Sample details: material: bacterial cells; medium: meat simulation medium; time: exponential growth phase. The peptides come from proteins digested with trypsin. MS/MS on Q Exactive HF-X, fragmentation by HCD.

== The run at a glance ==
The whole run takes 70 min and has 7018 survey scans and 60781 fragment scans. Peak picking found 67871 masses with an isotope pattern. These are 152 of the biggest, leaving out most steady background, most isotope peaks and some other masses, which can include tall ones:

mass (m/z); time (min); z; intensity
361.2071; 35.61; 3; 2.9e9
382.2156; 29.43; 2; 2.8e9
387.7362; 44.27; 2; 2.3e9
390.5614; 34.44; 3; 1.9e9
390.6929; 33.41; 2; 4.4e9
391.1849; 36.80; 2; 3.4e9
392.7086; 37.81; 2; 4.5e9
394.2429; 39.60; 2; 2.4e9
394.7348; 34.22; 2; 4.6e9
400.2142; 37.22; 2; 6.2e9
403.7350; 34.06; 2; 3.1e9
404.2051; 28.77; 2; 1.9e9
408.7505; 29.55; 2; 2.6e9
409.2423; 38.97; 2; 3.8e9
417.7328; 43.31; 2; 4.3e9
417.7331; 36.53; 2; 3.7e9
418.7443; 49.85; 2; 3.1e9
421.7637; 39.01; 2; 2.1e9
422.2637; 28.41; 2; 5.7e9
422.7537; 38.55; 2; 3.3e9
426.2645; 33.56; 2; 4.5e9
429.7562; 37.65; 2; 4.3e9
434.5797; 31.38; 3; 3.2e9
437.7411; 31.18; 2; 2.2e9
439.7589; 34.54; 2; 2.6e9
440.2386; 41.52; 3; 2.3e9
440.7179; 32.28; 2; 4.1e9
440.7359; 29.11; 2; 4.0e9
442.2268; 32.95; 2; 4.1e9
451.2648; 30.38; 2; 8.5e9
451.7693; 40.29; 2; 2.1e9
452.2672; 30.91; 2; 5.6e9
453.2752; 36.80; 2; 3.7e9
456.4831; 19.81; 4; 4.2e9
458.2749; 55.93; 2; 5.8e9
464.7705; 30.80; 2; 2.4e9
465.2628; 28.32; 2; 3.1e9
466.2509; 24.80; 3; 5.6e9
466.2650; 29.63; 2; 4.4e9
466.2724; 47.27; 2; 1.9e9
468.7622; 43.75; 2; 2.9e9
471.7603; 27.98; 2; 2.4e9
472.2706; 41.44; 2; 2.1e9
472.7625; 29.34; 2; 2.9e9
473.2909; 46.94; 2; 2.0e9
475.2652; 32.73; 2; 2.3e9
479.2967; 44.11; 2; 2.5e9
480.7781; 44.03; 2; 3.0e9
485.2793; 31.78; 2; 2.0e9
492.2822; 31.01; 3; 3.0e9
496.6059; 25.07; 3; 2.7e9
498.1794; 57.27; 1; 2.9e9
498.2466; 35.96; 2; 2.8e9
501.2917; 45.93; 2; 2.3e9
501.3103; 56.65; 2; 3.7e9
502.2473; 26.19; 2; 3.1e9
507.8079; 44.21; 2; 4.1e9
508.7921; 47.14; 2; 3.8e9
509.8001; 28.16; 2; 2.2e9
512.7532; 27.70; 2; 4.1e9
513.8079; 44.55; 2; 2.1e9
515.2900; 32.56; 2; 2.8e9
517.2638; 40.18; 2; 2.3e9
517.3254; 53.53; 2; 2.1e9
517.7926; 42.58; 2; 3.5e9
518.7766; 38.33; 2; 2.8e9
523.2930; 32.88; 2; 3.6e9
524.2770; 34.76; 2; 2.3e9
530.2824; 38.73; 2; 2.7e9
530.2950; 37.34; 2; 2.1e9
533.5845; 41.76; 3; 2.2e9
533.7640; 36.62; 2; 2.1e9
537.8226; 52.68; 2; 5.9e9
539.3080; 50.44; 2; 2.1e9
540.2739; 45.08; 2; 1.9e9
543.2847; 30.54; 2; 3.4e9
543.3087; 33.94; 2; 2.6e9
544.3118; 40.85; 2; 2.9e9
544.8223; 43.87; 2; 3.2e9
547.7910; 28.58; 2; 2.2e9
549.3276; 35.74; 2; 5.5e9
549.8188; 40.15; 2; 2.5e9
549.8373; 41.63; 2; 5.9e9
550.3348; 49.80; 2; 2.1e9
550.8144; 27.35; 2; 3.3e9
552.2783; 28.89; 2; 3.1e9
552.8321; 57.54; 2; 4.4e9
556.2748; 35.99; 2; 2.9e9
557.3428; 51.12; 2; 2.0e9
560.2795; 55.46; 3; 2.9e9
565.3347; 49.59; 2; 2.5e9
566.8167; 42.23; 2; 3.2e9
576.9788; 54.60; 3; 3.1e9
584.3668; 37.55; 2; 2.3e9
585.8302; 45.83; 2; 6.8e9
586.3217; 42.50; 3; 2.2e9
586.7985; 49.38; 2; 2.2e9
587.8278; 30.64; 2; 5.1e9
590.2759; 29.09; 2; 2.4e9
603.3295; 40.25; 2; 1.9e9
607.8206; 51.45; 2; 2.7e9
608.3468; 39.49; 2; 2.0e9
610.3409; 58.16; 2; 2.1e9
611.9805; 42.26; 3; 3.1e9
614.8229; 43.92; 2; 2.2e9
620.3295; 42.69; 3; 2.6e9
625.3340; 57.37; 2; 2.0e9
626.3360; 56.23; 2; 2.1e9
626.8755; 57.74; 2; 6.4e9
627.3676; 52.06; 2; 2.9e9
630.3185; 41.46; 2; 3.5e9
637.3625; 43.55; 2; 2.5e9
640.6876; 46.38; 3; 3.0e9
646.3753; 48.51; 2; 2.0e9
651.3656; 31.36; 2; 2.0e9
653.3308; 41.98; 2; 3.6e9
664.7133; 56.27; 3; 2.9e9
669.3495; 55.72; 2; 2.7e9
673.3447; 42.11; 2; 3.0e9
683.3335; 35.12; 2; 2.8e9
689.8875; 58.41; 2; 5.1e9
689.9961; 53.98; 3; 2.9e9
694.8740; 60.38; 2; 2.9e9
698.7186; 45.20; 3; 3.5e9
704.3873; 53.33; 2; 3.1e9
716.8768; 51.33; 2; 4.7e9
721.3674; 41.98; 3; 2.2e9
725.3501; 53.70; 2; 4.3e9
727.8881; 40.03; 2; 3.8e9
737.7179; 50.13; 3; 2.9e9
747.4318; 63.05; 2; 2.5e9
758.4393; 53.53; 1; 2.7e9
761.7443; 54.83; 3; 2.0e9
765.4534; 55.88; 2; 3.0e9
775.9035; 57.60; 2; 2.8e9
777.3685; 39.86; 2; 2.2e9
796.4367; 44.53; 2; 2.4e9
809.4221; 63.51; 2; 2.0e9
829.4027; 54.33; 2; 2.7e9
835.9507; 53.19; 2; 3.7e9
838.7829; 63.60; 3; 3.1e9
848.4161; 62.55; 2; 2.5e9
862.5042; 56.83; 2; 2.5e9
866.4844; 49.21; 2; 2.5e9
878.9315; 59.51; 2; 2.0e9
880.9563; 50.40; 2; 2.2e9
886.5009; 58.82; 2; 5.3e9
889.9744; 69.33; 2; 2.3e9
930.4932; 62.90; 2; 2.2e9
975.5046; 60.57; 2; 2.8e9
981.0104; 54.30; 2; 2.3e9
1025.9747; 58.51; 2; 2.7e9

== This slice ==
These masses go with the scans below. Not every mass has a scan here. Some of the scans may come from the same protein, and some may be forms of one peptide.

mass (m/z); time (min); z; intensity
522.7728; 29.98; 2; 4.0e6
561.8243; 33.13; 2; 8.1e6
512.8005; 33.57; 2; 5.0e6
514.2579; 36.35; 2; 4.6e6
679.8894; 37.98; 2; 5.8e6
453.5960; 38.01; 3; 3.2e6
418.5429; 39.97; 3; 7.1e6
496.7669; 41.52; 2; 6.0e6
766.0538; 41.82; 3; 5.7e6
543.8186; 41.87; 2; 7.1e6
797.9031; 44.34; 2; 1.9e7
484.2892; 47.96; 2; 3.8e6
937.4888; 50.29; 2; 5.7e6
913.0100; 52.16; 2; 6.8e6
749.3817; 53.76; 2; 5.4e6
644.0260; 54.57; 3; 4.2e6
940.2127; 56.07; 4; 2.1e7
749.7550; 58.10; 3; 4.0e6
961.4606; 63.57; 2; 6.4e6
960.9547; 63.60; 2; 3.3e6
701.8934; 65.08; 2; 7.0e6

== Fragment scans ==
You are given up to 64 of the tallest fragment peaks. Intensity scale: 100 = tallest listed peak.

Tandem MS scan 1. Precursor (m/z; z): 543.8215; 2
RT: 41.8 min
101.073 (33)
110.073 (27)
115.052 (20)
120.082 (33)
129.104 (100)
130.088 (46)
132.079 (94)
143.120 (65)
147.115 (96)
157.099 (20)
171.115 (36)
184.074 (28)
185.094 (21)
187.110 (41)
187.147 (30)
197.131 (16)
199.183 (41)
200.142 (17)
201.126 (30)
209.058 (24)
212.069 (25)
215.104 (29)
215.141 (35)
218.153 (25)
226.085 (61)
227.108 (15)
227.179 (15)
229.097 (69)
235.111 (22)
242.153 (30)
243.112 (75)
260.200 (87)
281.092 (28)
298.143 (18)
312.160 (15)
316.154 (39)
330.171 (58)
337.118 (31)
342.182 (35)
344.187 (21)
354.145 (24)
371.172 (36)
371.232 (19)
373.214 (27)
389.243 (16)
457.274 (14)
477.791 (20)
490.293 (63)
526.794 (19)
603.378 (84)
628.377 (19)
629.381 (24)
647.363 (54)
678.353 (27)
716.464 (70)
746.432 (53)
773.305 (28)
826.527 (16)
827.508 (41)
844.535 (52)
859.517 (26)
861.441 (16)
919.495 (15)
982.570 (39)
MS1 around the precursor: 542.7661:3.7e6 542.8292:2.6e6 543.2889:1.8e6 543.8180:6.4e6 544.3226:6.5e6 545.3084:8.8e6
What it could be:
- NQQILTEIK (0.90)
From: AAA family ATPase (KII88_00785, A0AB35FWG1)
Ion assignments:
- imm. Q, 101.073
- y1-H2O, 129.104
- y1-NH3, 130.088
- y1, 147.115
- b2-NH3, 226.085
- b2, 243.112
- y2, 260.200
- int(LTE), 344.187
- b3-NH3, 354.145
- b3, 371.172
- y3-H2O, 371.232
- y3, 389.243
- int(ILTE), 457.274
- y8-H2O^2, 477.791
- y4, 490.293
- y5, 603.378
- y6, 716.464
Looks chimeric with: NNLVMNAAIK, 2+, precursor 544.31. Ions: b2 229.097, b3 342.182, y6 647.363, y7 746.432, y8 859.517

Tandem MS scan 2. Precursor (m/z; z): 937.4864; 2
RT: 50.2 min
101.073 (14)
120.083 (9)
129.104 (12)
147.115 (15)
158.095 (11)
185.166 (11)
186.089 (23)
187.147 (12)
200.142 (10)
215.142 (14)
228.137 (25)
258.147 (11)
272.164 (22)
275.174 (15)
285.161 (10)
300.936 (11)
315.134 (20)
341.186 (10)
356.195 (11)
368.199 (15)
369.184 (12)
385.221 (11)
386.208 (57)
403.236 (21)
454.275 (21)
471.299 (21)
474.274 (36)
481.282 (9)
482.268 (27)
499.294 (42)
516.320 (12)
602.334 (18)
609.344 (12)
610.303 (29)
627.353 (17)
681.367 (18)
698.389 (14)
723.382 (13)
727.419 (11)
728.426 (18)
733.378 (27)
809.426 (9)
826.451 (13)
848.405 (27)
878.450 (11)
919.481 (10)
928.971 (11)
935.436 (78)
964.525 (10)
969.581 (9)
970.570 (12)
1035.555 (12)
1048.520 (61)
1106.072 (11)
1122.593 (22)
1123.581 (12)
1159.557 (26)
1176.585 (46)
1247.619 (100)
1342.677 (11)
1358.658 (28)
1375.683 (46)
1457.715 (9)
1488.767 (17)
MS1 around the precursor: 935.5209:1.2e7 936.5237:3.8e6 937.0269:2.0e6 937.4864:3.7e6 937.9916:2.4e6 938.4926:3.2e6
What it could be:
- TGLNLQAQLSDMQAQQK (0.99)
From: AAA family ATPase (KII88_00785, A0AB35FWG1)
Ion assignments:
- imm. Q, 101.073
- y1-H2O, 129.104
- y1, 147.115
- int(LN-CO), 200.142
- int(LN), 228.137
- y2-NH3, 258.147
- b3, 272.164
- y2, 275.174
- int(GLN), 285.161
- int(NLQ), 356.195
- b4-H2O, 368.199
- b4-NH3, 369.184
- y3-H2O, 385.221
- b4, 386.208
- y3, 403.236
- a5, 471.299
- y4, 474.274
- b5-H2O, 481.282
- b5-NH3, 482.268
- b5, 499.294
- y5, 602.334
- b6-H2O, 609.344
- b6, 627.353
- b7-NH3, 681.367
- b7, 698.389
- y6, 733.378
- b8-NH3, 809.426
- b8, 826.451
- y7, 848.405
- y16-NH3^2, 878.450
- precursor-NH3^2, 928.971
- y8, 935.436
- y9, 1048.520
- b11-H2O, 1123.581
- y10-NH3, 1159.557
- y10, 1176.585
- y11, 1247.619
- y12-NH3, 1358.658
- y12, 1375.683
- y13, 1488.767

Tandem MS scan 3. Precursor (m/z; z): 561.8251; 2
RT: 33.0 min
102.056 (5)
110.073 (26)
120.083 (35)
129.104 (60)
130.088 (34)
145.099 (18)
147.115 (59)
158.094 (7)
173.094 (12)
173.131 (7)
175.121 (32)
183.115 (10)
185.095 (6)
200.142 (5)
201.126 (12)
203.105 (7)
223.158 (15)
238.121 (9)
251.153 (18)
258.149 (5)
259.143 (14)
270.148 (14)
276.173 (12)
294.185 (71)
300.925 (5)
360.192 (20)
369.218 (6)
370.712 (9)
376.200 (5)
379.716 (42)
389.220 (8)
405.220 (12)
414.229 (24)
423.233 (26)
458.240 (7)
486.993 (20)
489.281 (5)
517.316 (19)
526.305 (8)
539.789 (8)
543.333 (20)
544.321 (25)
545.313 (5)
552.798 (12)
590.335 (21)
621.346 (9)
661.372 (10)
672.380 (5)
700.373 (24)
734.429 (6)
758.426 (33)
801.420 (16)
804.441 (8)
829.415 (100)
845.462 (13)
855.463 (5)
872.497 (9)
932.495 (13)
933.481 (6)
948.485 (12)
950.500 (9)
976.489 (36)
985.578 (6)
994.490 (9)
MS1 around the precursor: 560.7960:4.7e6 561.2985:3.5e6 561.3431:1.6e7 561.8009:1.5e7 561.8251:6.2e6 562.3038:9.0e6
What it could be:
- HLQELINQK (0.99)
From: AAA family ATPase (KII88_00785, A0AB35FWG1)
Ion assignments:
- imm. E, 102.056
- imm. H, 110.073
- y1-H2O, 129.104
- y1-NH3, 130.088
- y1, 147.115
- a2, 223.158
- b2, 251.153
- y2-NH3, 258.149
- y3, 389.220
- b5, 621.346
- b6, 734.429
- y7-NH3, 855.463
- y7, 872.497
- y8, 985.578
Looks chimeric with: TAERLEEFK, 2+, precursor 561.80. Ions: b2 173.094, y2 294.185, y3 423.233, b4 458.240, b6 700.373, b7 829.415, b8 976.489

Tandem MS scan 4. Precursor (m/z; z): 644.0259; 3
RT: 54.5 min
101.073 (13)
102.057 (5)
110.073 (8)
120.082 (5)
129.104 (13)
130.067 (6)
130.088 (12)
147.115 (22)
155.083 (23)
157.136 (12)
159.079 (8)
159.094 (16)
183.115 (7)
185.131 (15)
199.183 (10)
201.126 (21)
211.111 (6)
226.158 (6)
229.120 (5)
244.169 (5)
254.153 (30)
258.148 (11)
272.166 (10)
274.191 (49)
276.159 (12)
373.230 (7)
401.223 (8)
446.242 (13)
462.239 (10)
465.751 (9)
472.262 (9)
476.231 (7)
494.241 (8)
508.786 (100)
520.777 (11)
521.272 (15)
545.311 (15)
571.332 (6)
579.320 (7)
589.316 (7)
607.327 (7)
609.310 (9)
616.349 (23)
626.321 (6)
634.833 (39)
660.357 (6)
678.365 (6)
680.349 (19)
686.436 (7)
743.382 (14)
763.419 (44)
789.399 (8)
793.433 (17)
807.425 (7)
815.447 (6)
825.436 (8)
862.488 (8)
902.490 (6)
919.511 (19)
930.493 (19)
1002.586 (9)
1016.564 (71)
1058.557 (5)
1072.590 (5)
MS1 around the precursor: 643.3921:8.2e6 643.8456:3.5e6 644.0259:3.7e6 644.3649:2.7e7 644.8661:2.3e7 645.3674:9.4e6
What it could be:
- WIDQALQLATQNRFPK selected as M+1 (0.35)
From: AAA family ATPase (KII88_00785, A0AB35FWG1), if the peptide is right
Ion assignments:
- imm. F, 120.082
- y1-H2O, 129.104
- y1-NH3, 130.088
- y1, 147.115
- imm. W, 159.094
- y2, 244.169
- y8-H2O^2, 472.262
- y14^2, 815.447

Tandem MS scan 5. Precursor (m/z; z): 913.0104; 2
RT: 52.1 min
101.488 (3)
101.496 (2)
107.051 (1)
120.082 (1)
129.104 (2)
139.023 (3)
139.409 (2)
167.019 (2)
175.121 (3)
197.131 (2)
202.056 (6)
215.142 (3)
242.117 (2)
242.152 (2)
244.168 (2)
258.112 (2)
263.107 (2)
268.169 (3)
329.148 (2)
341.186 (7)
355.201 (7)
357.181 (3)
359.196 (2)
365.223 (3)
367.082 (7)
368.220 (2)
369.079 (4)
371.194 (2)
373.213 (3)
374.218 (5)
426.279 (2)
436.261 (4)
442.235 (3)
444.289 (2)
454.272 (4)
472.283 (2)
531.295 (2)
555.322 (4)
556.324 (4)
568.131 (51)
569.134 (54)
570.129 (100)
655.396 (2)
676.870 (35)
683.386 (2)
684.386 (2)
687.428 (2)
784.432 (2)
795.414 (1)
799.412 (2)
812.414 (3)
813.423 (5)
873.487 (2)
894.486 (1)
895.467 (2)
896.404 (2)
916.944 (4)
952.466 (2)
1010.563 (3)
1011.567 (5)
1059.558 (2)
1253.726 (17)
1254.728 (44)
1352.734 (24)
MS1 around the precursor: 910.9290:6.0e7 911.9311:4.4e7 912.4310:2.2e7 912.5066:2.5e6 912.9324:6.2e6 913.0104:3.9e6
What it could be:
- ITASVPPVADADIASLQR selected as M+1 (0.90)
From: AAA family ATPase (KII88_00785, A0AB35FWG1)
Ion assignments:
- y1, 175.121
- b2-H2O, 197.131
- b2, 215.142
- b3-H2O, 268.169
- b4-H2O, 355.201
- b4, 373.213
- a5, 444.289
- b5-H2O, 454.272
- b5, 472.283
- y5-H2O, 556.324
- y13^2, 676.870
- y6, 687.428
- y8, 873.487
- y10, 1059.558
- y13, 1352.734

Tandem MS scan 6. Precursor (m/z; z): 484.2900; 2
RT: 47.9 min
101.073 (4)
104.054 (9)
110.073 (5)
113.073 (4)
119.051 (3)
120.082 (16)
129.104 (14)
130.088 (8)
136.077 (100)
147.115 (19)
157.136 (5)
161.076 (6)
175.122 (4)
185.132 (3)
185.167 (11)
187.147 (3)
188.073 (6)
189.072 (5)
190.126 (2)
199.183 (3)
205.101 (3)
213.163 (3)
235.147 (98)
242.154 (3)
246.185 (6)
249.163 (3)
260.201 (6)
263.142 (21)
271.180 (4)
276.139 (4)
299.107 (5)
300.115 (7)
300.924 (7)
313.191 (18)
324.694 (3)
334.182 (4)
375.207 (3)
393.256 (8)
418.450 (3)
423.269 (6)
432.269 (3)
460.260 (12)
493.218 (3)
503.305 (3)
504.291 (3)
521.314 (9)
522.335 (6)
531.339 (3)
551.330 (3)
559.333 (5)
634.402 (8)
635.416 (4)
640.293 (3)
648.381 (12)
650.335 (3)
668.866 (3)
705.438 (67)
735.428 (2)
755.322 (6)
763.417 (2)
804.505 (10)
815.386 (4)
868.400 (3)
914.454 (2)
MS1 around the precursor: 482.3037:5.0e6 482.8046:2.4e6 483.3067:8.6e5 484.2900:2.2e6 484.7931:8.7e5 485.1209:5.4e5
What it could be:
- YVAIQFVK (0.99)
From: AAA family ATPase (KII88_00785, A0AB35FWG1)
Ion assignments:
- imm. Q, 101.073
- imm. F, 120.082
- y1-H2O, 129.104
- y1-NH3, 130.088
- imm. Y, 136.077
- y1, 147.115
- int(AI-CO), 157.136
- int(AI), 185.132
- a2, 235.147
- int(IQ), 242.154
- y2, 246.185
- b2, 263.142
- int(QF), 276.139
- int(AIQ), 313.191
- b3, 334.182
- int(QFV), 375.207
- y3, 393.256
- int(AIQF), 460.260
- y4-H2O, 503.305
- y4-NH3, 504.291
- y4, 521.314
- y5, 634.402
- y6, 705.438
- y7, 804.505

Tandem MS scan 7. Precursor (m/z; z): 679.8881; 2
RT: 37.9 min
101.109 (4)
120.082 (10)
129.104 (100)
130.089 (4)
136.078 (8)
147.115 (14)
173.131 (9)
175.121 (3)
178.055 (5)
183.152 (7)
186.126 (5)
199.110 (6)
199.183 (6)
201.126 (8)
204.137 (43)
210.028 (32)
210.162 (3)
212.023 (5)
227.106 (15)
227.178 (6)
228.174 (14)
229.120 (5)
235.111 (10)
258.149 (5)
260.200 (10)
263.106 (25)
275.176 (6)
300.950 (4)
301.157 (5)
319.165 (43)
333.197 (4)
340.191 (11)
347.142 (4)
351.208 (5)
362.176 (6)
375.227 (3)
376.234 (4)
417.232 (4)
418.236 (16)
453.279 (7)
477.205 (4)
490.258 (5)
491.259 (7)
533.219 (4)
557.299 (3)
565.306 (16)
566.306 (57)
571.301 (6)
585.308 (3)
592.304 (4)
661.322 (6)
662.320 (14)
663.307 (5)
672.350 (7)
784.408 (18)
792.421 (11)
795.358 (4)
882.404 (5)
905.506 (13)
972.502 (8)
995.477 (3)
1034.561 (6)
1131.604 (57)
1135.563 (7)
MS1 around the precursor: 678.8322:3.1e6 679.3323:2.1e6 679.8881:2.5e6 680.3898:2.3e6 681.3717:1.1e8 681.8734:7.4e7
What it could be:
- KVPELLSSTEQK (0.99)
From: AAA family ATPase (KII88_00785, A0AB35FWG1)
Ion assignments:
- a1, 101.109
- y1-H2O, 129.104
- y1-NH3, 130.089
- y1, 147.115
- b2-H2O, 210.162
- b2, 228.174
- y2-NH3, 258.149
- y2, 275.176
- int(PEL), 340.191
- int(PELL), 453.279
- y10-H2O^2, 557.299
- y10^2, 566.306
- y5, 592.304
- y6-H2O, 661.322
- y7, 792.421
- y8, 905.506
- y10, 1131.604

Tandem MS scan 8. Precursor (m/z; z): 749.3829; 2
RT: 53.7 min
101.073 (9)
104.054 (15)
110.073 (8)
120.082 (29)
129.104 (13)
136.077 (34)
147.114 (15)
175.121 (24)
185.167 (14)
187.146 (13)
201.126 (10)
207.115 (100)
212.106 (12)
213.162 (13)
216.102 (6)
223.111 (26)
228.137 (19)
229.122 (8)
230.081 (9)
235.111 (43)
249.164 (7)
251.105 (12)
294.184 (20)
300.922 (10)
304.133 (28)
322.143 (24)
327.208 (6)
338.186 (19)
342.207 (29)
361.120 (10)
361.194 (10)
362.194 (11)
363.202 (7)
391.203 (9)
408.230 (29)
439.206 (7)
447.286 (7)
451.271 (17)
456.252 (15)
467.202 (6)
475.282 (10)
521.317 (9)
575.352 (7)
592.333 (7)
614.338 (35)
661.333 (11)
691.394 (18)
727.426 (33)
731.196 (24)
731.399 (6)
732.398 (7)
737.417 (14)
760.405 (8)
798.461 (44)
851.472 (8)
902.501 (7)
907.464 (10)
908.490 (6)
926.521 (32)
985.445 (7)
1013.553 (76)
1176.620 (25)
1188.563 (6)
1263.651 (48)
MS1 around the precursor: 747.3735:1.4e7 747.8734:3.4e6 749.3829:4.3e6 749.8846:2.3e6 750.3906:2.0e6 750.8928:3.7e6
What it could be:
- SFSYSQALYLYR (0.99)
From: DUF975 family protein (KII88_04735, A0AB35FZJ1)
Ion assignments:
- imm. Q, 101.073
- imm. F, 120.082
- imm. Y, 136.077
- y1, 175.121
- a2, 207.115
- int(SQ), 216.102
- int(SY-CO), 223.111
- b2, 235.111
- int(SY), 251.105
- b3-H2O, 304.133
- b3, 322.143
- y2, 338.186
- y3, 451.271
- b4-H2O, 467.202
- y4, 614.338
- y5, 727.426
- y6, 798.461
- y7, 926.521
- y8, 1013.553
- y9, 1176.620
- y10, 1263.651

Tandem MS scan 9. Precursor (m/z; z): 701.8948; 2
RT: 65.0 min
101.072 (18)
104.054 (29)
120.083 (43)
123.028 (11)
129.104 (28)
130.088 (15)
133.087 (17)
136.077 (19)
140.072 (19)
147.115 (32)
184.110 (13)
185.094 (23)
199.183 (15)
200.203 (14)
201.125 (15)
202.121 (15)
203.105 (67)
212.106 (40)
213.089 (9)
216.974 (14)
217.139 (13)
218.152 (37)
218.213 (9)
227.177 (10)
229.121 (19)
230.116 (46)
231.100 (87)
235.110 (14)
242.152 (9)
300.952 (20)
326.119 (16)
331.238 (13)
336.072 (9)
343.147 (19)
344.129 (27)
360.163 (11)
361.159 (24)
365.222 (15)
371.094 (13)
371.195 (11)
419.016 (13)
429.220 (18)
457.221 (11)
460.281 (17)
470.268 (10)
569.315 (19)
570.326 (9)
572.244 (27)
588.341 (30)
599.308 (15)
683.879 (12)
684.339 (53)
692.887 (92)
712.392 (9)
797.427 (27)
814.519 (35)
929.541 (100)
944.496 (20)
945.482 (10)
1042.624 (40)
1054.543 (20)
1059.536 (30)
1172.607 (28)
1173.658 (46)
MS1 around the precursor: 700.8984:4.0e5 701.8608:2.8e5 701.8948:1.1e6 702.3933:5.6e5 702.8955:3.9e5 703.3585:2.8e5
What it could be:
- QTMIDILQEIAK (0.99)
From: AAA family ATPase (KII88_00785, A0AB35FWG1)
Ion assignments:
- a1, 101.072
- imm. M, 104.054
- y1-H2O, 129.104
- y1-NH3, 130.088
- y1, 147.115
- int(IL-CO), 199.183
- y2-NH3, 201.125
- a2, 202.121
- b2-H2O, 212.106
- b2-NH3, 213.089
- y2, 218.152
- int(IL), 227.177
- int(ID), 229.121
- b2, 230.116
- int(LQ), 242.152
- y3, 331.238
- b3-H2O, 343.147
- b3-NH3, 344.129
- int(MID), 360.163
- b3, 361.159
- int(LQE), 371.195
- b4-NH3, 457.221
- y4, 460.281
- int(DILQ), 470.268
- y5-H2O, 570.326
- b5-NH3, 572.244
- y5, 588.341
- b6-H2O, 684.339
- precursor-H2O^2, 692.887
- b7-H2O, 797.427
- y7, 814.519
- y8, 929.541
- y9, 1042.624
- b9-H2O, 1054.543
- y10, 1173.658

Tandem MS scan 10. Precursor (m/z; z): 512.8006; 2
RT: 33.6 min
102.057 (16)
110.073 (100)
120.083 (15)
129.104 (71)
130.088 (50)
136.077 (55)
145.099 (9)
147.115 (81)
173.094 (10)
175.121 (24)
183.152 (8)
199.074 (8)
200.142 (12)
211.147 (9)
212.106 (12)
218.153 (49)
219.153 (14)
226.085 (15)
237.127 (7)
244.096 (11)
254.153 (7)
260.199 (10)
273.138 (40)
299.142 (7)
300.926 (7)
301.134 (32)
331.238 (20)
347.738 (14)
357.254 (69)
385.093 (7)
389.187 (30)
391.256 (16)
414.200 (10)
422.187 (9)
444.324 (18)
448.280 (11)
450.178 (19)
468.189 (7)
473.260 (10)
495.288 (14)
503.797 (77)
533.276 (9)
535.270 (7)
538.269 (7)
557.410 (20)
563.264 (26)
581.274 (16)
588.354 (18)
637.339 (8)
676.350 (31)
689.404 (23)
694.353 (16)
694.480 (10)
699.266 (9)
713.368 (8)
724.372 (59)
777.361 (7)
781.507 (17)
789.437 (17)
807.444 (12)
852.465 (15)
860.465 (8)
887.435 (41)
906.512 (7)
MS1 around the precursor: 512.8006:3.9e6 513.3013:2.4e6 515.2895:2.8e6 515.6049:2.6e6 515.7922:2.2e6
What it could be:
- ENSHLLLAK (0.99)
From: AAA family ATPase (KII88_00785, A0AB35FWG1)
Ion assignments:
- a1, 102.057
- imm. H, 110.073
- y1-H2O, 129.104
- y1-NH3, 130.088
- y1, 147.115
- y2-H2O, 200.142
- y2, 218.153
- b2-H2O, 226.085
- b2, 244.096
- y3, 331.238
- y6^2, 347.738
- y7^2, 391.256
- y4, 444.324
- y8^2, 448.280
- b4-H2O, 450.178
- b4, 468.189
- precursor-H2O^2, 503.797
- y5, 557.410
- b5-H2O, 563.264
- b5, 581.274
- b6-H2O, 676.350
- y7, 781.507
- b7-H2O, 789.437
- b7, 807.444
Looks chimeric with: HYSVYAER, 2+, precursor 512.75. Ions: y1 175.121, b2 301.134, y4 538.269, y5 637.339, y6 724.372, y7 887.435

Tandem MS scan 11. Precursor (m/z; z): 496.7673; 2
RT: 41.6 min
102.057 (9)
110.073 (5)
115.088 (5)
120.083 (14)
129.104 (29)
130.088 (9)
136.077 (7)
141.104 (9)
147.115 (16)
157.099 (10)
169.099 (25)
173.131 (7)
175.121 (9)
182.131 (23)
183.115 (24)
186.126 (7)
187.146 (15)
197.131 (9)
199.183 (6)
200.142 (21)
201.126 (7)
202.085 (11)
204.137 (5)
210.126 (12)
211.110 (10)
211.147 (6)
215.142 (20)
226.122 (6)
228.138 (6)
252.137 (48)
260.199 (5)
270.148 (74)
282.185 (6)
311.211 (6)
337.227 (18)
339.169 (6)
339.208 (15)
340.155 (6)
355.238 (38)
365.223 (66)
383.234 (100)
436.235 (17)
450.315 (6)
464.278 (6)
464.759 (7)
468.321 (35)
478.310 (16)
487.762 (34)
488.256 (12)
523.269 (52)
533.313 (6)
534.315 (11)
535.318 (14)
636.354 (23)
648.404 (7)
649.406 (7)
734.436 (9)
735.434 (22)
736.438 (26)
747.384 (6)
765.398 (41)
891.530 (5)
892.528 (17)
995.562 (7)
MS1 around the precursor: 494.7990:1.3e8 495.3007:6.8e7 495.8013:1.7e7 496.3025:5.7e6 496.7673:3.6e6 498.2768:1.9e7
What it could be:
- QVEISGFGR (0.99)
From: AAA family ATPase (KII88_00785, A0AB35FWG1)
Ion assignments:
- imm. E, 102.057
- imm. F, 120.083
- y1, 175.121
- a2, 200.142
- b2-H2O, 210.126
- b2-NH3, 211.110
- b2, 228.138
- b3-H2O, 339.169
- b3-NH3, 340.155
- y4, 436.235
- precursor-H2O^2, 487.762
- precursor-NH3^2, 488.256
- y5, 523.269
- y6, 636.354
- y7-H2O, 747.384
- y7, 765.398

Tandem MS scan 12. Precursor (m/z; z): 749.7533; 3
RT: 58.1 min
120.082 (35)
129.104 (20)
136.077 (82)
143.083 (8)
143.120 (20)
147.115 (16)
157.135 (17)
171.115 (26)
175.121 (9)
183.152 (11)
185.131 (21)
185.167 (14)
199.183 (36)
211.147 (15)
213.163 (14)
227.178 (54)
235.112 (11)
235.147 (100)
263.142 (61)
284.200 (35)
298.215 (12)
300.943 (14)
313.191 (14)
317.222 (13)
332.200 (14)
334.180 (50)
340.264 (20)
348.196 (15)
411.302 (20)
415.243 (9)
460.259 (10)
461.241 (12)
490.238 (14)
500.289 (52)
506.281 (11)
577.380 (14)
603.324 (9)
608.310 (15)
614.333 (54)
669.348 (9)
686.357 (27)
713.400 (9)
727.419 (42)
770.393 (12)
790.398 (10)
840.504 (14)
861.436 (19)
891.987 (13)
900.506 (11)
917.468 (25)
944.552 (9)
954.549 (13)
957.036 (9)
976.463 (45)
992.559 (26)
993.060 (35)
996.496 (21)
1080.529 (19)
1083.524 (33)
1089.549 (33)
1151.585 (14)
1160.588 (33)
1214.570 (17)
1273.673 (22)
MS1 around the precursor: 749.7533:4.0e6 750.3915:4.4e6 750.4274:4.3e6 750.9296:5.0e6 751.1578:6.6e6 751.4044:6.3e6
What it could be: unknown

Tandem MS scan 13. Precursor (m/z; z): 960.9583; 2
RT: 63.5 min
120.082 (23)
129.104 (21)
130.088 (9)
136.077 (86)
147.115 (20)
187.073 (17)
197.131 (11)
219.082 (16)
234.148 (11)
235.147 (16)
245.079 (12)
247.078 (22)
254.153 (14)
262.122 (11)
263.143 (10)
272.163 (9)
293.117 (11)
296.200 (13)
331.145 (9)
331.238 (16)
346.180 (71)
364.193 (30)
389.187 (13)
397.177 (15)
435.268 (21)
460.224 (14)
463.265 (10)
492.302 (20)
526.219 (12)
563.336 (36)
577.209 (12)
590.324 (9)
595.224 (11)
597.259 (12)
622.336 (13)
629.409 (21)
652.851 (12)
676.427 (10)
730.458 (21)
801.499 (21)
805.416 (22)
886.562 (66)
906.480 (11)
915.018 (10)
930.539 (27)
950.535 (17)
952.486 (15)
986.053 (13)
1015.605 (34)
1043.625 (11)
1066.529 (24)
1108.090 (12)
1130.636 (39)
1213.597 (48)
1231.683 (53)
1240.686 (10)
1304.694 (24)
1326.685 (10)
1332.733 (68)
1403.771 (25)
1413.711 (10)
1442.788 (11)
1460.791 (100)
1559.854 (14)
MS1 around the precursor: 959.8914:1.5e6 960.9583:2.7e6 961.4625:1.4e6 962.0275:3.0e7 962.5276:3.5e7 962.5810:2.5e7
What it could be:
- DMFNSIFNFSQQDLSK (0.99)
From: AAA family ATPase (KII88_00785, A0AB35FWG1)
Ion assignments:
- imm. F, 120.082
- y1-H2O, 129.104
- y1-NH3, 130.088
- y1, 147.115
- a2, 219.082
- y2, 234.148
- b2, 247.078
- b5-H2O, 577.209
- y5, 590.324
- b5, 595.224
- y7, 805.416
- y8, 952.486
- y9, 1066.529
- y10, 1213.597
- y11, 1326.685
- y12, 1413.711

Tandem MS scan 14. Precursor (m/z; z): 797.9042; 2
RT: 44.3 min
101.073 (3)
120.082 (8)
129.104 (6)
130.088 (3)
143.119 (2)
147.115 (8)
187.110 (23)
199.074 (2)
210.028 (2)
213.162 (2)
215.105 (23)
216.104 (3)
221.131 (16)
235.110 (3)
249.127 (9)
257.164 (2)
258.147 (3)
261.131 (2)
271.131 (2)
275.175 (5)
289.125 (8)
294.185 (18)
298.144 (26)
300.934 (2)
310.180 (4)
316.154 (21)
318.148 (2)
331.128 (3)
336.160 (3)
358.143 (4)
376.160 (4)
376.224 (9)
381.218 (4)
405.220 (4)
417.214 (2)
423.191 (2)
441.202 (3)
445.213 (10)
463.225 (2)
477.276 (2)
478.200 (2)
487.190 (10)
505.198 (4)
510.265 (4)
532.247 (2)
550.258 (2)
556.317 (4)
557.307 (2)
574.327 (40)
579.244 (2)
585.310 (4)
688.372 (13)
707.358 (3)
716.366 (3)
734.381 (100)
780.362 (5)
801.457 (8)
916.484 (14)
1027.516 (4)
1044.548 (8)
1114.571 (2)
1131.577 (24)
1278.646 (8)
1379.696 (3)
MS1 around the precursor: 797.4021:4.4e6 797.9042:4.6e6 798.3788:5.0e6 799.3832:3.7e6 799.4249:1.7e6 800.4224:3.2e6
What it could be:
- DVTFSQDLNPTTQK selected as M+1 (0.99)
From: DUF975 family protein (KII88_04735, A0AB35FZJ1)
Ion assignments:
- imm. Q, 101.073
- imm. F, 120.082
- y1-H2O, 129.104
- y1-NH3, 130.088
- y1, 147.115
- a2, 187.110
- b2, 215.105
- int(TF-CO), 221.131
- int(FS), 235.110
- int(TF), 249.127
- y2-H2O, 257.164
- y2-NH3, 258.147
- y2, 275.175
- b3-H2O, 298.144
- b3, 316.154
- int(TFS-H2O), 318.148
- int(SQD), 331.128
- int(TFS), 336.160
- y3, 376.224
- b4-H2O, 445.213
- b4, 463.225
- y4, 477.276
- int(FSQD), 478.200
- b5-H2O, 532.247
- b5, 550.258
- y5-H2O, 556.317
- y5, 574.327
- y6, 688.372
- y7, 801.457
- y8, 916.484
- y9-NH3, 1027.516
- y9, 1044.548
- y10, 1131.577
- y11, 1278.646
- y12, 1379.696

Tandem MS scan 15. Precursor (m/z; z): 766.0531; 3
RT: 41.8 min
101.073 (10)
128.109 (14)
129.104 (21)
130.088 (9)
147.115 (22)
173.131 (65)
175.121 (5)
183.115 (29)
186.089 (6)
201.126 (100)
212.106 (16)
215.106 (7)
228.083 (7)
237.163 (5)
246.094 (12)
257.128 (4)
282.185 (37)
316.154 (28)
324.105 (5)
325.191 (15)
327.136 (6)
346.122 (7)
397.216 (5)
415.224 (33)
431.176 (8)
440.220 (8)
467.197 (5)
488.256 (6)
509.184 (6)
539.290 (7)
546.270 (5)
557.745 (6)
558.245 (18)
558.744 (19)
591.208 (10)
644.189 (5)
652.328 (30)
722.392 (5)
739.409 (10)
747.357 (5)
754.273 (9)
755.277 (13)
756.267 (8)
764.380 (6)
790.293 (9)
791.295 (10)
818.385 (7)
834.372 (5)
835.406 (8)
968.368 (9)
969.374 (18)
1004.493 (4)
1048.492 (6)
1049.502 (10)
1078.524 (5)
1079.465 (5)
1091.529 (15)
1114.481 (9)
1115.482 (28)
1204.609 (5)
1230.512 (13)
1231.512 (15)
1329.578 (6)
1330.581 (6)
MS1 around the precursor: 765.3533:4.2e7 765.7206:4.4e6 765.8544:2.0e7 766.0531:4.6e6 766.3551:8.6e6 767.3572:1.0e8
What it could be:
- QHQEQLAQQLSDQQNMLQK selected as M+1 (0.85)
From: AAA family ATPase (KII88_00785, A0AB35FWG1)
Ion assignments:
- a1, 101.073
- y1-H2O, 129.104
- y1-NH3, 130.088
- y1, 147.115
- b9^2, 546.270
- b6-NH3, 747.357
- b6, 764.380
- b7-NH3, 818.385
- b7, 835.406
- y8, 1004.493
- b9, 1091.529
- b10, 1204.609

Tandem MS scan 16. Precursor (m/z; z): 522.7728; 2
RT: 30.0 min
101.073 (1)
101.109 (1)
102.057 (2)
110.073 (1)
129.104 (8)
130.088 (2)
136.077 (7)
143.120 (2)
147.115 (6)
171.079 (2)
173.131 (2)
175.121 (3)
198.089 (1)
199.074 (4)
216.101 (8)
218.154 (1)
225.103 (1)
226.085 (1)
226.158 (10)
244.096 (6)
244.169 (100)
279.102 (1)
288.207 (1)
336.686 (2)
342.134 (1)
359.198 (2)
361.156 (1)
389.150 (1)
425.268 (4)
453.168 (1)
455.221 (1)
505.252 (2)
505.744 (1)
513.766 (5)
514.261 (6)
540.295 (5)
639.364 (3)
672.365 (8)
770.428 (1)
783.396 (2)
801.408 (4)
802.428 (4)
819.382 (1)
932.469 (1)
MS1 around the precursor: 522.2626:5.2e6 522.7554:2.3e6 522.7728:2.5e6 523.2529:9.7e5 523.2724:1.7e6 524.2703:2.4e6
What it could be:
- QNYVDHIR (0.99)
From: AAA family ATPase (KII88_00785, A0AB35FWG1)
Ion assignments:
- a1, 101.073
- imm. H, 110.073
- imm. Y, 136.077
- y1, 175.121
- b2-H2O, 225.103
- b2-NH3, 226.085
- y2, 288.207
- b3-NH3, 389.150
- y3, 425.268
- b4, 505.252
- precursor-H2O^2, 513.766
- precursor-NH3^2, 514.261
- y4, 540.295
- y5, 639.364
- y6, 802.428

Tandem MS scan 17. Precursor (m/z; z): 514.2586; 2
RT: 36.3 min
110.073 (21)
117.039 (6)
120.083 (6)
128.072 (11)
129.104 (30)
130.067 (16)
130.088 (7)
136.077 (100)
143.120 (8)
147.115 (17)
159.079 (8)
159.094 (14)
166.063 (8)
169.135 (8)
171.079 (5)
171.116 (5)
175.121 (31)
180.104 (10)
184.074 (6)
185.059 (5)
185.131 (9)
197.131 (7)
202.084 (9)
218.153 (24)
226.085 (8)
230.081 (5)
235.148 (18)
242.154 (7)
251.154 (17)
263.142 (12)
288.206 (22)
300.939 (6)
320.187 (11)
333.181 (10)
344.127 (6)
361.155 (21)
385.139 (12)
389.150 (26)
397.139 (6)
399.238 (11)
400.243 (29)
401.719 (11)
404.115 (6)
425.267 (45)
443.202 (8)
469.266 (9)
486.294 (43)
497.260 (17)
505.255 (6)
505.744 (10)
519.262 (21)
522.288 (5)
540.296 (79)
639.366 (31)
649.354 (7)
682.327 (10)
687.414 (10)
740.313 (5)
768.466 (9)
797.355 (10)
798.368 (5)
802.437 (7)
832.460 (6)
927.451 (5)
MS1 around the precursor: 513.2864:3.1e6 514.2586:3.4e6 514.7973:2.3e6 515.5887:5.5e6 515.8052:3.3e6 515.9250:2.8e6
Against scan 16, the neutral mass is about 17.03 Da lighter. Shared peaks include scan 16's y1, y2, y3, y4, y5 and y6.
What it could be:
- [Gln->pyro-Glu]-QNYVDHIR (0.99)
From: AAA family ATPase (KII88_00785, A0AB35FWG1)
Ion assignments:
- imm. H, 110.073
- imm. Y, 136.077
- y1, 175.121
- b2, 226.085
- int(YV-CO), 235.148
- int(HI), 251.154
- int(YV), 263.142
- y2, 288.206
- y5^2, 320.187
- a3, 361.155
- b3, 389.150
- y6^2, 401.719
- y3, 425.267
- precursor-H2O^2, 505.255
- precursor-NH3^2, 505.744
- y4-H2O, 522.288
- y4, 540.296
- y5, 639.366
- b6, 740.313
- y6, 802.437

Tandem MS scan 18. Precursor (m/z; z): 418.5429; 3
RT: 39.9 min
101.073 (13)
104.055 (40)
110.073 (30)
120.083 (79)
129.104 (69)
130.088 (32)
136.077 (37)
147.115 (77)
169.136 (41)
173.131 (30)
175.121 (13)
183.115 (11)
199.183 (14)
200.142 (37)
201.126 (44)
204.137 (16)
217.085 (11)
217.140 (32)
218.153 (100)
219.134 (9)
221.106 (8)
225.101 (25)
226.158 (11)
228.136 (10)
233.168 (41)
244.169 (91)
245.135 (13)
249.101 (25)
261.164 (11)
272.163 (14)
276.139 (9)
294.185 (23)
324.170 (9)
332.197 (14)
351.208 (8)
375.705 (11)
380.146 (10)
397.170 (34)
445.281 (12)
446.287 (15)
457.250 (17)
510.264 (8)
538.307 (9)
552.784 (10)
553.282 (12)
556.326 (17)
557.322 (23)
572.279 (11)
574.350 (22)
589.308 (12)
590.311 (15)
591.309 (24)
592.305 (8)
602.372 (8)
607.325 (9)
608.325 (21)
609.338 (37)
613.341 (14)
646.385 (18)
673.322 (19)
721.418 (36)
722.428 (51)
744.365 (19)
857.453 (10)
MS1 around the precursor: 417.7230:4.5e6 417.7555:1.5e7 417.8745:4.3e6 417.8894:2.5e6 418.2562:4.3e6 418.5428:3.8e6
What it could be:
- MQHIATDYFK (0.99)
From: AAA family ATPase (KII88_00785, A0AB35FWG1)
Ion assignments:
- imm. Q, 101.073
- imm. M, 104.055
- imm. H, 110.073
- imm. F, 120.083
- y1-H2O, 129.104
- y1-NH3, 130.088
- imm. Y, 136.077
- y1, 147.115
- y2, 294.185
- b3-NH3, 380.146
- b3, 397.170
- y3, 457.250
- y9-H2O^2, 552.784
- y9-H2O^2+i, 553.282
- y4, 572.279
- y5, 673.322
- y6, 744.365
- y7, 857.453

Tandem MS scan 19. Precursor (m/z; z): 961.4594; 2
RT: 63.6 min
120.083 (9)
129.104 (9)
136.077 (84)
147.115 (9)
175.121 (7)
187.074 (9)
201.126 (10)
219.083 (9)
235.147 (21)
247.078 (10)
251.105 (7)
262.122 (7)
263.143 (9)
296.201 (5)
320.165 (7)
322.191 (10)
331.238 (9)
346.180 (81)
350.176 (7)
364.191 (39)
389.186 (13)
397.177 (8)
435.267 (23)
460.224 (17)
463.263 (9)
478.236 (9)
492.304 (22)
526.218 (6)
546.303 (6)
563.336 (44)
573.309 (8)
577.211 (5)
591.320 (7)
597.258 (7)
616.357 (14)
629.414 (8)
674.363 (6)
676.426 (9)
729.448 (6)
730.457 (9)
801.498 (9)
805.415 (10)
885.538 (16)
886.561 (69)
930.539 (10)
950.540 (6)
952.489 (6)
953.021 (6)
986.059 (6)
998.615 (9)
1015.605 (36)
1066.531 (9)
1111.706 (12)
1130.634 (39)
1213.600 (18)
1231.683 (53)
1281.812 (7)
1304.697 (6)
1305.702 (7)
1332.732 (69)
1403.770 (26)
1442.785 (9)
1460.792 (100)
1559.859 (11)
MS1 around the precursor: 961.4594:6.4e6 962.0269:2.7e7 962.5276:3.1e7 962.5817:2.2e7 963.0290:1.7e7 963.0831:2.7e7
What it could be:
- DMFNSIFNFSQQDLSK selected as M+1 (0.85)
From: AAA family ATPase (KII88_00785, A0AB35FWG1)
Ion assignments:
- imm. F, 120.083
- y1-H2O, 129.104
- y1, 147.115
- a2, 219.083
- b2, 247.078
- b5-H2O, 577.211
- y7, 805.415
- y8, 952.489
- y9, 1066.531
- y10, 1213.600

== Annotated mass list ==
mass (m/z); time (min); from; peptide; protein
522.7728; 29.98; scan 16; QNYVDHIR; AAA family ATPase (A0AB35FWG1)
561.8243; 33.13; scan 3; HLQELINQK; AAA family ATPase (A0AB35FWG1)
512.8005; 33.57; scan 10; ENSHLLLAK; AAA family ATPase (A0AB35FWG1)
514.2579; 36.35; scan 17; [Gln->pyro-Glu]-QNYVDHIR; AAA family ATPase (A0AB35FWG1)
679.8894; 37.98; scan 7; KVPELLSSTEQK; AAA family ATPase (A0AB35FWG1)
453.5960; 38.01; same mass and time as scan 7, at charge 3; KVPELLSSTEQK; AAA family ATPase (A0AB35FWG1)
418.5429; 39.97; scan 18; MQHIATDYFK; AAA family ATPase (A0AB35FWG1)
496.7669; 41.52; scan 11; QVEISGFGR; AAA family ATPase (A0AB35FWG1)
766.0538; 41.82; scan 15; QHQEQLAQQLSDQQNMLQK selected as M+1; AAA family ATPase (A0AB35FWG1)
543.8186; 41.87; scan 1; NQQILTEIK; AAA family ATPase (A0AB35FWG1)
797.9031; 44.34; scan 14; DVTFSQDLNPTTQK selected as M+1; DUF975 family protein (A0AB35FZJ1)
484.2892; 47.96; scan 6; YVAIQFVK; AAA family ATPase (A0AB35FWG1)
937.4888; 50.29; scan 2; TGLNLQAQLSDMQAQQK; AAA family ATPase (A0AB35FWG1)
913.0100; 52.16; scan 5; ITASVPPVADADIASLQR selected as M+1; AAA family ATPase (A0AB35FWG1)
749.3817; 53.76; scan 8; SFSYSQALYLYR; DUF975 family protein (A0AB35FZJ1)
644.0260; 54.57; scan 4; WIDQALQLATQNRFPK selected as M+1 (only a guess); AAA family ATPase (A0AB35FWG1), if the peptide is right
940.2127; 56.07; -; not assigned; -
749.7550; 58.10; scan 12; not assigned; -
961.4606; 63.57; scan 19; DMFNSIFNFSQQDLSK selected as M+1; AAA family ATPase (A0AB35FWG1)
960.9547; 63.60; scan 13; DMFNSIFNFSQQDLSK; AAA family ATPase (A0AB35FWG1)
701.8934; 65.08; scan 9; QTMIDILQEIAK; AAA family ATPase (A0AB35FWG1)

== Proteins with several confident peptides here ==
- Scans 1, 2, 3, 5, 6, 7, 9, 10, 11, 13, 15, 16, 17, 18 and 19: 13 peptides of AAA family ATPase (KII88_00785, A0AB35FWG1). These scans cover residues 5-13, 121-136, 194-202, 260-277, 324-332, 350-361, 507-534, 548-555, 601-617, 671-680, 687-694 and 755-766 of its 788 residues. Scan 4 may belong here too.
- Scans 8 and 14: 2 peptides of DUF975 family protein (KII88_04735, A0AB35FZJ1). These scans cover residues 45-58 and 161-172 of its 253 residues.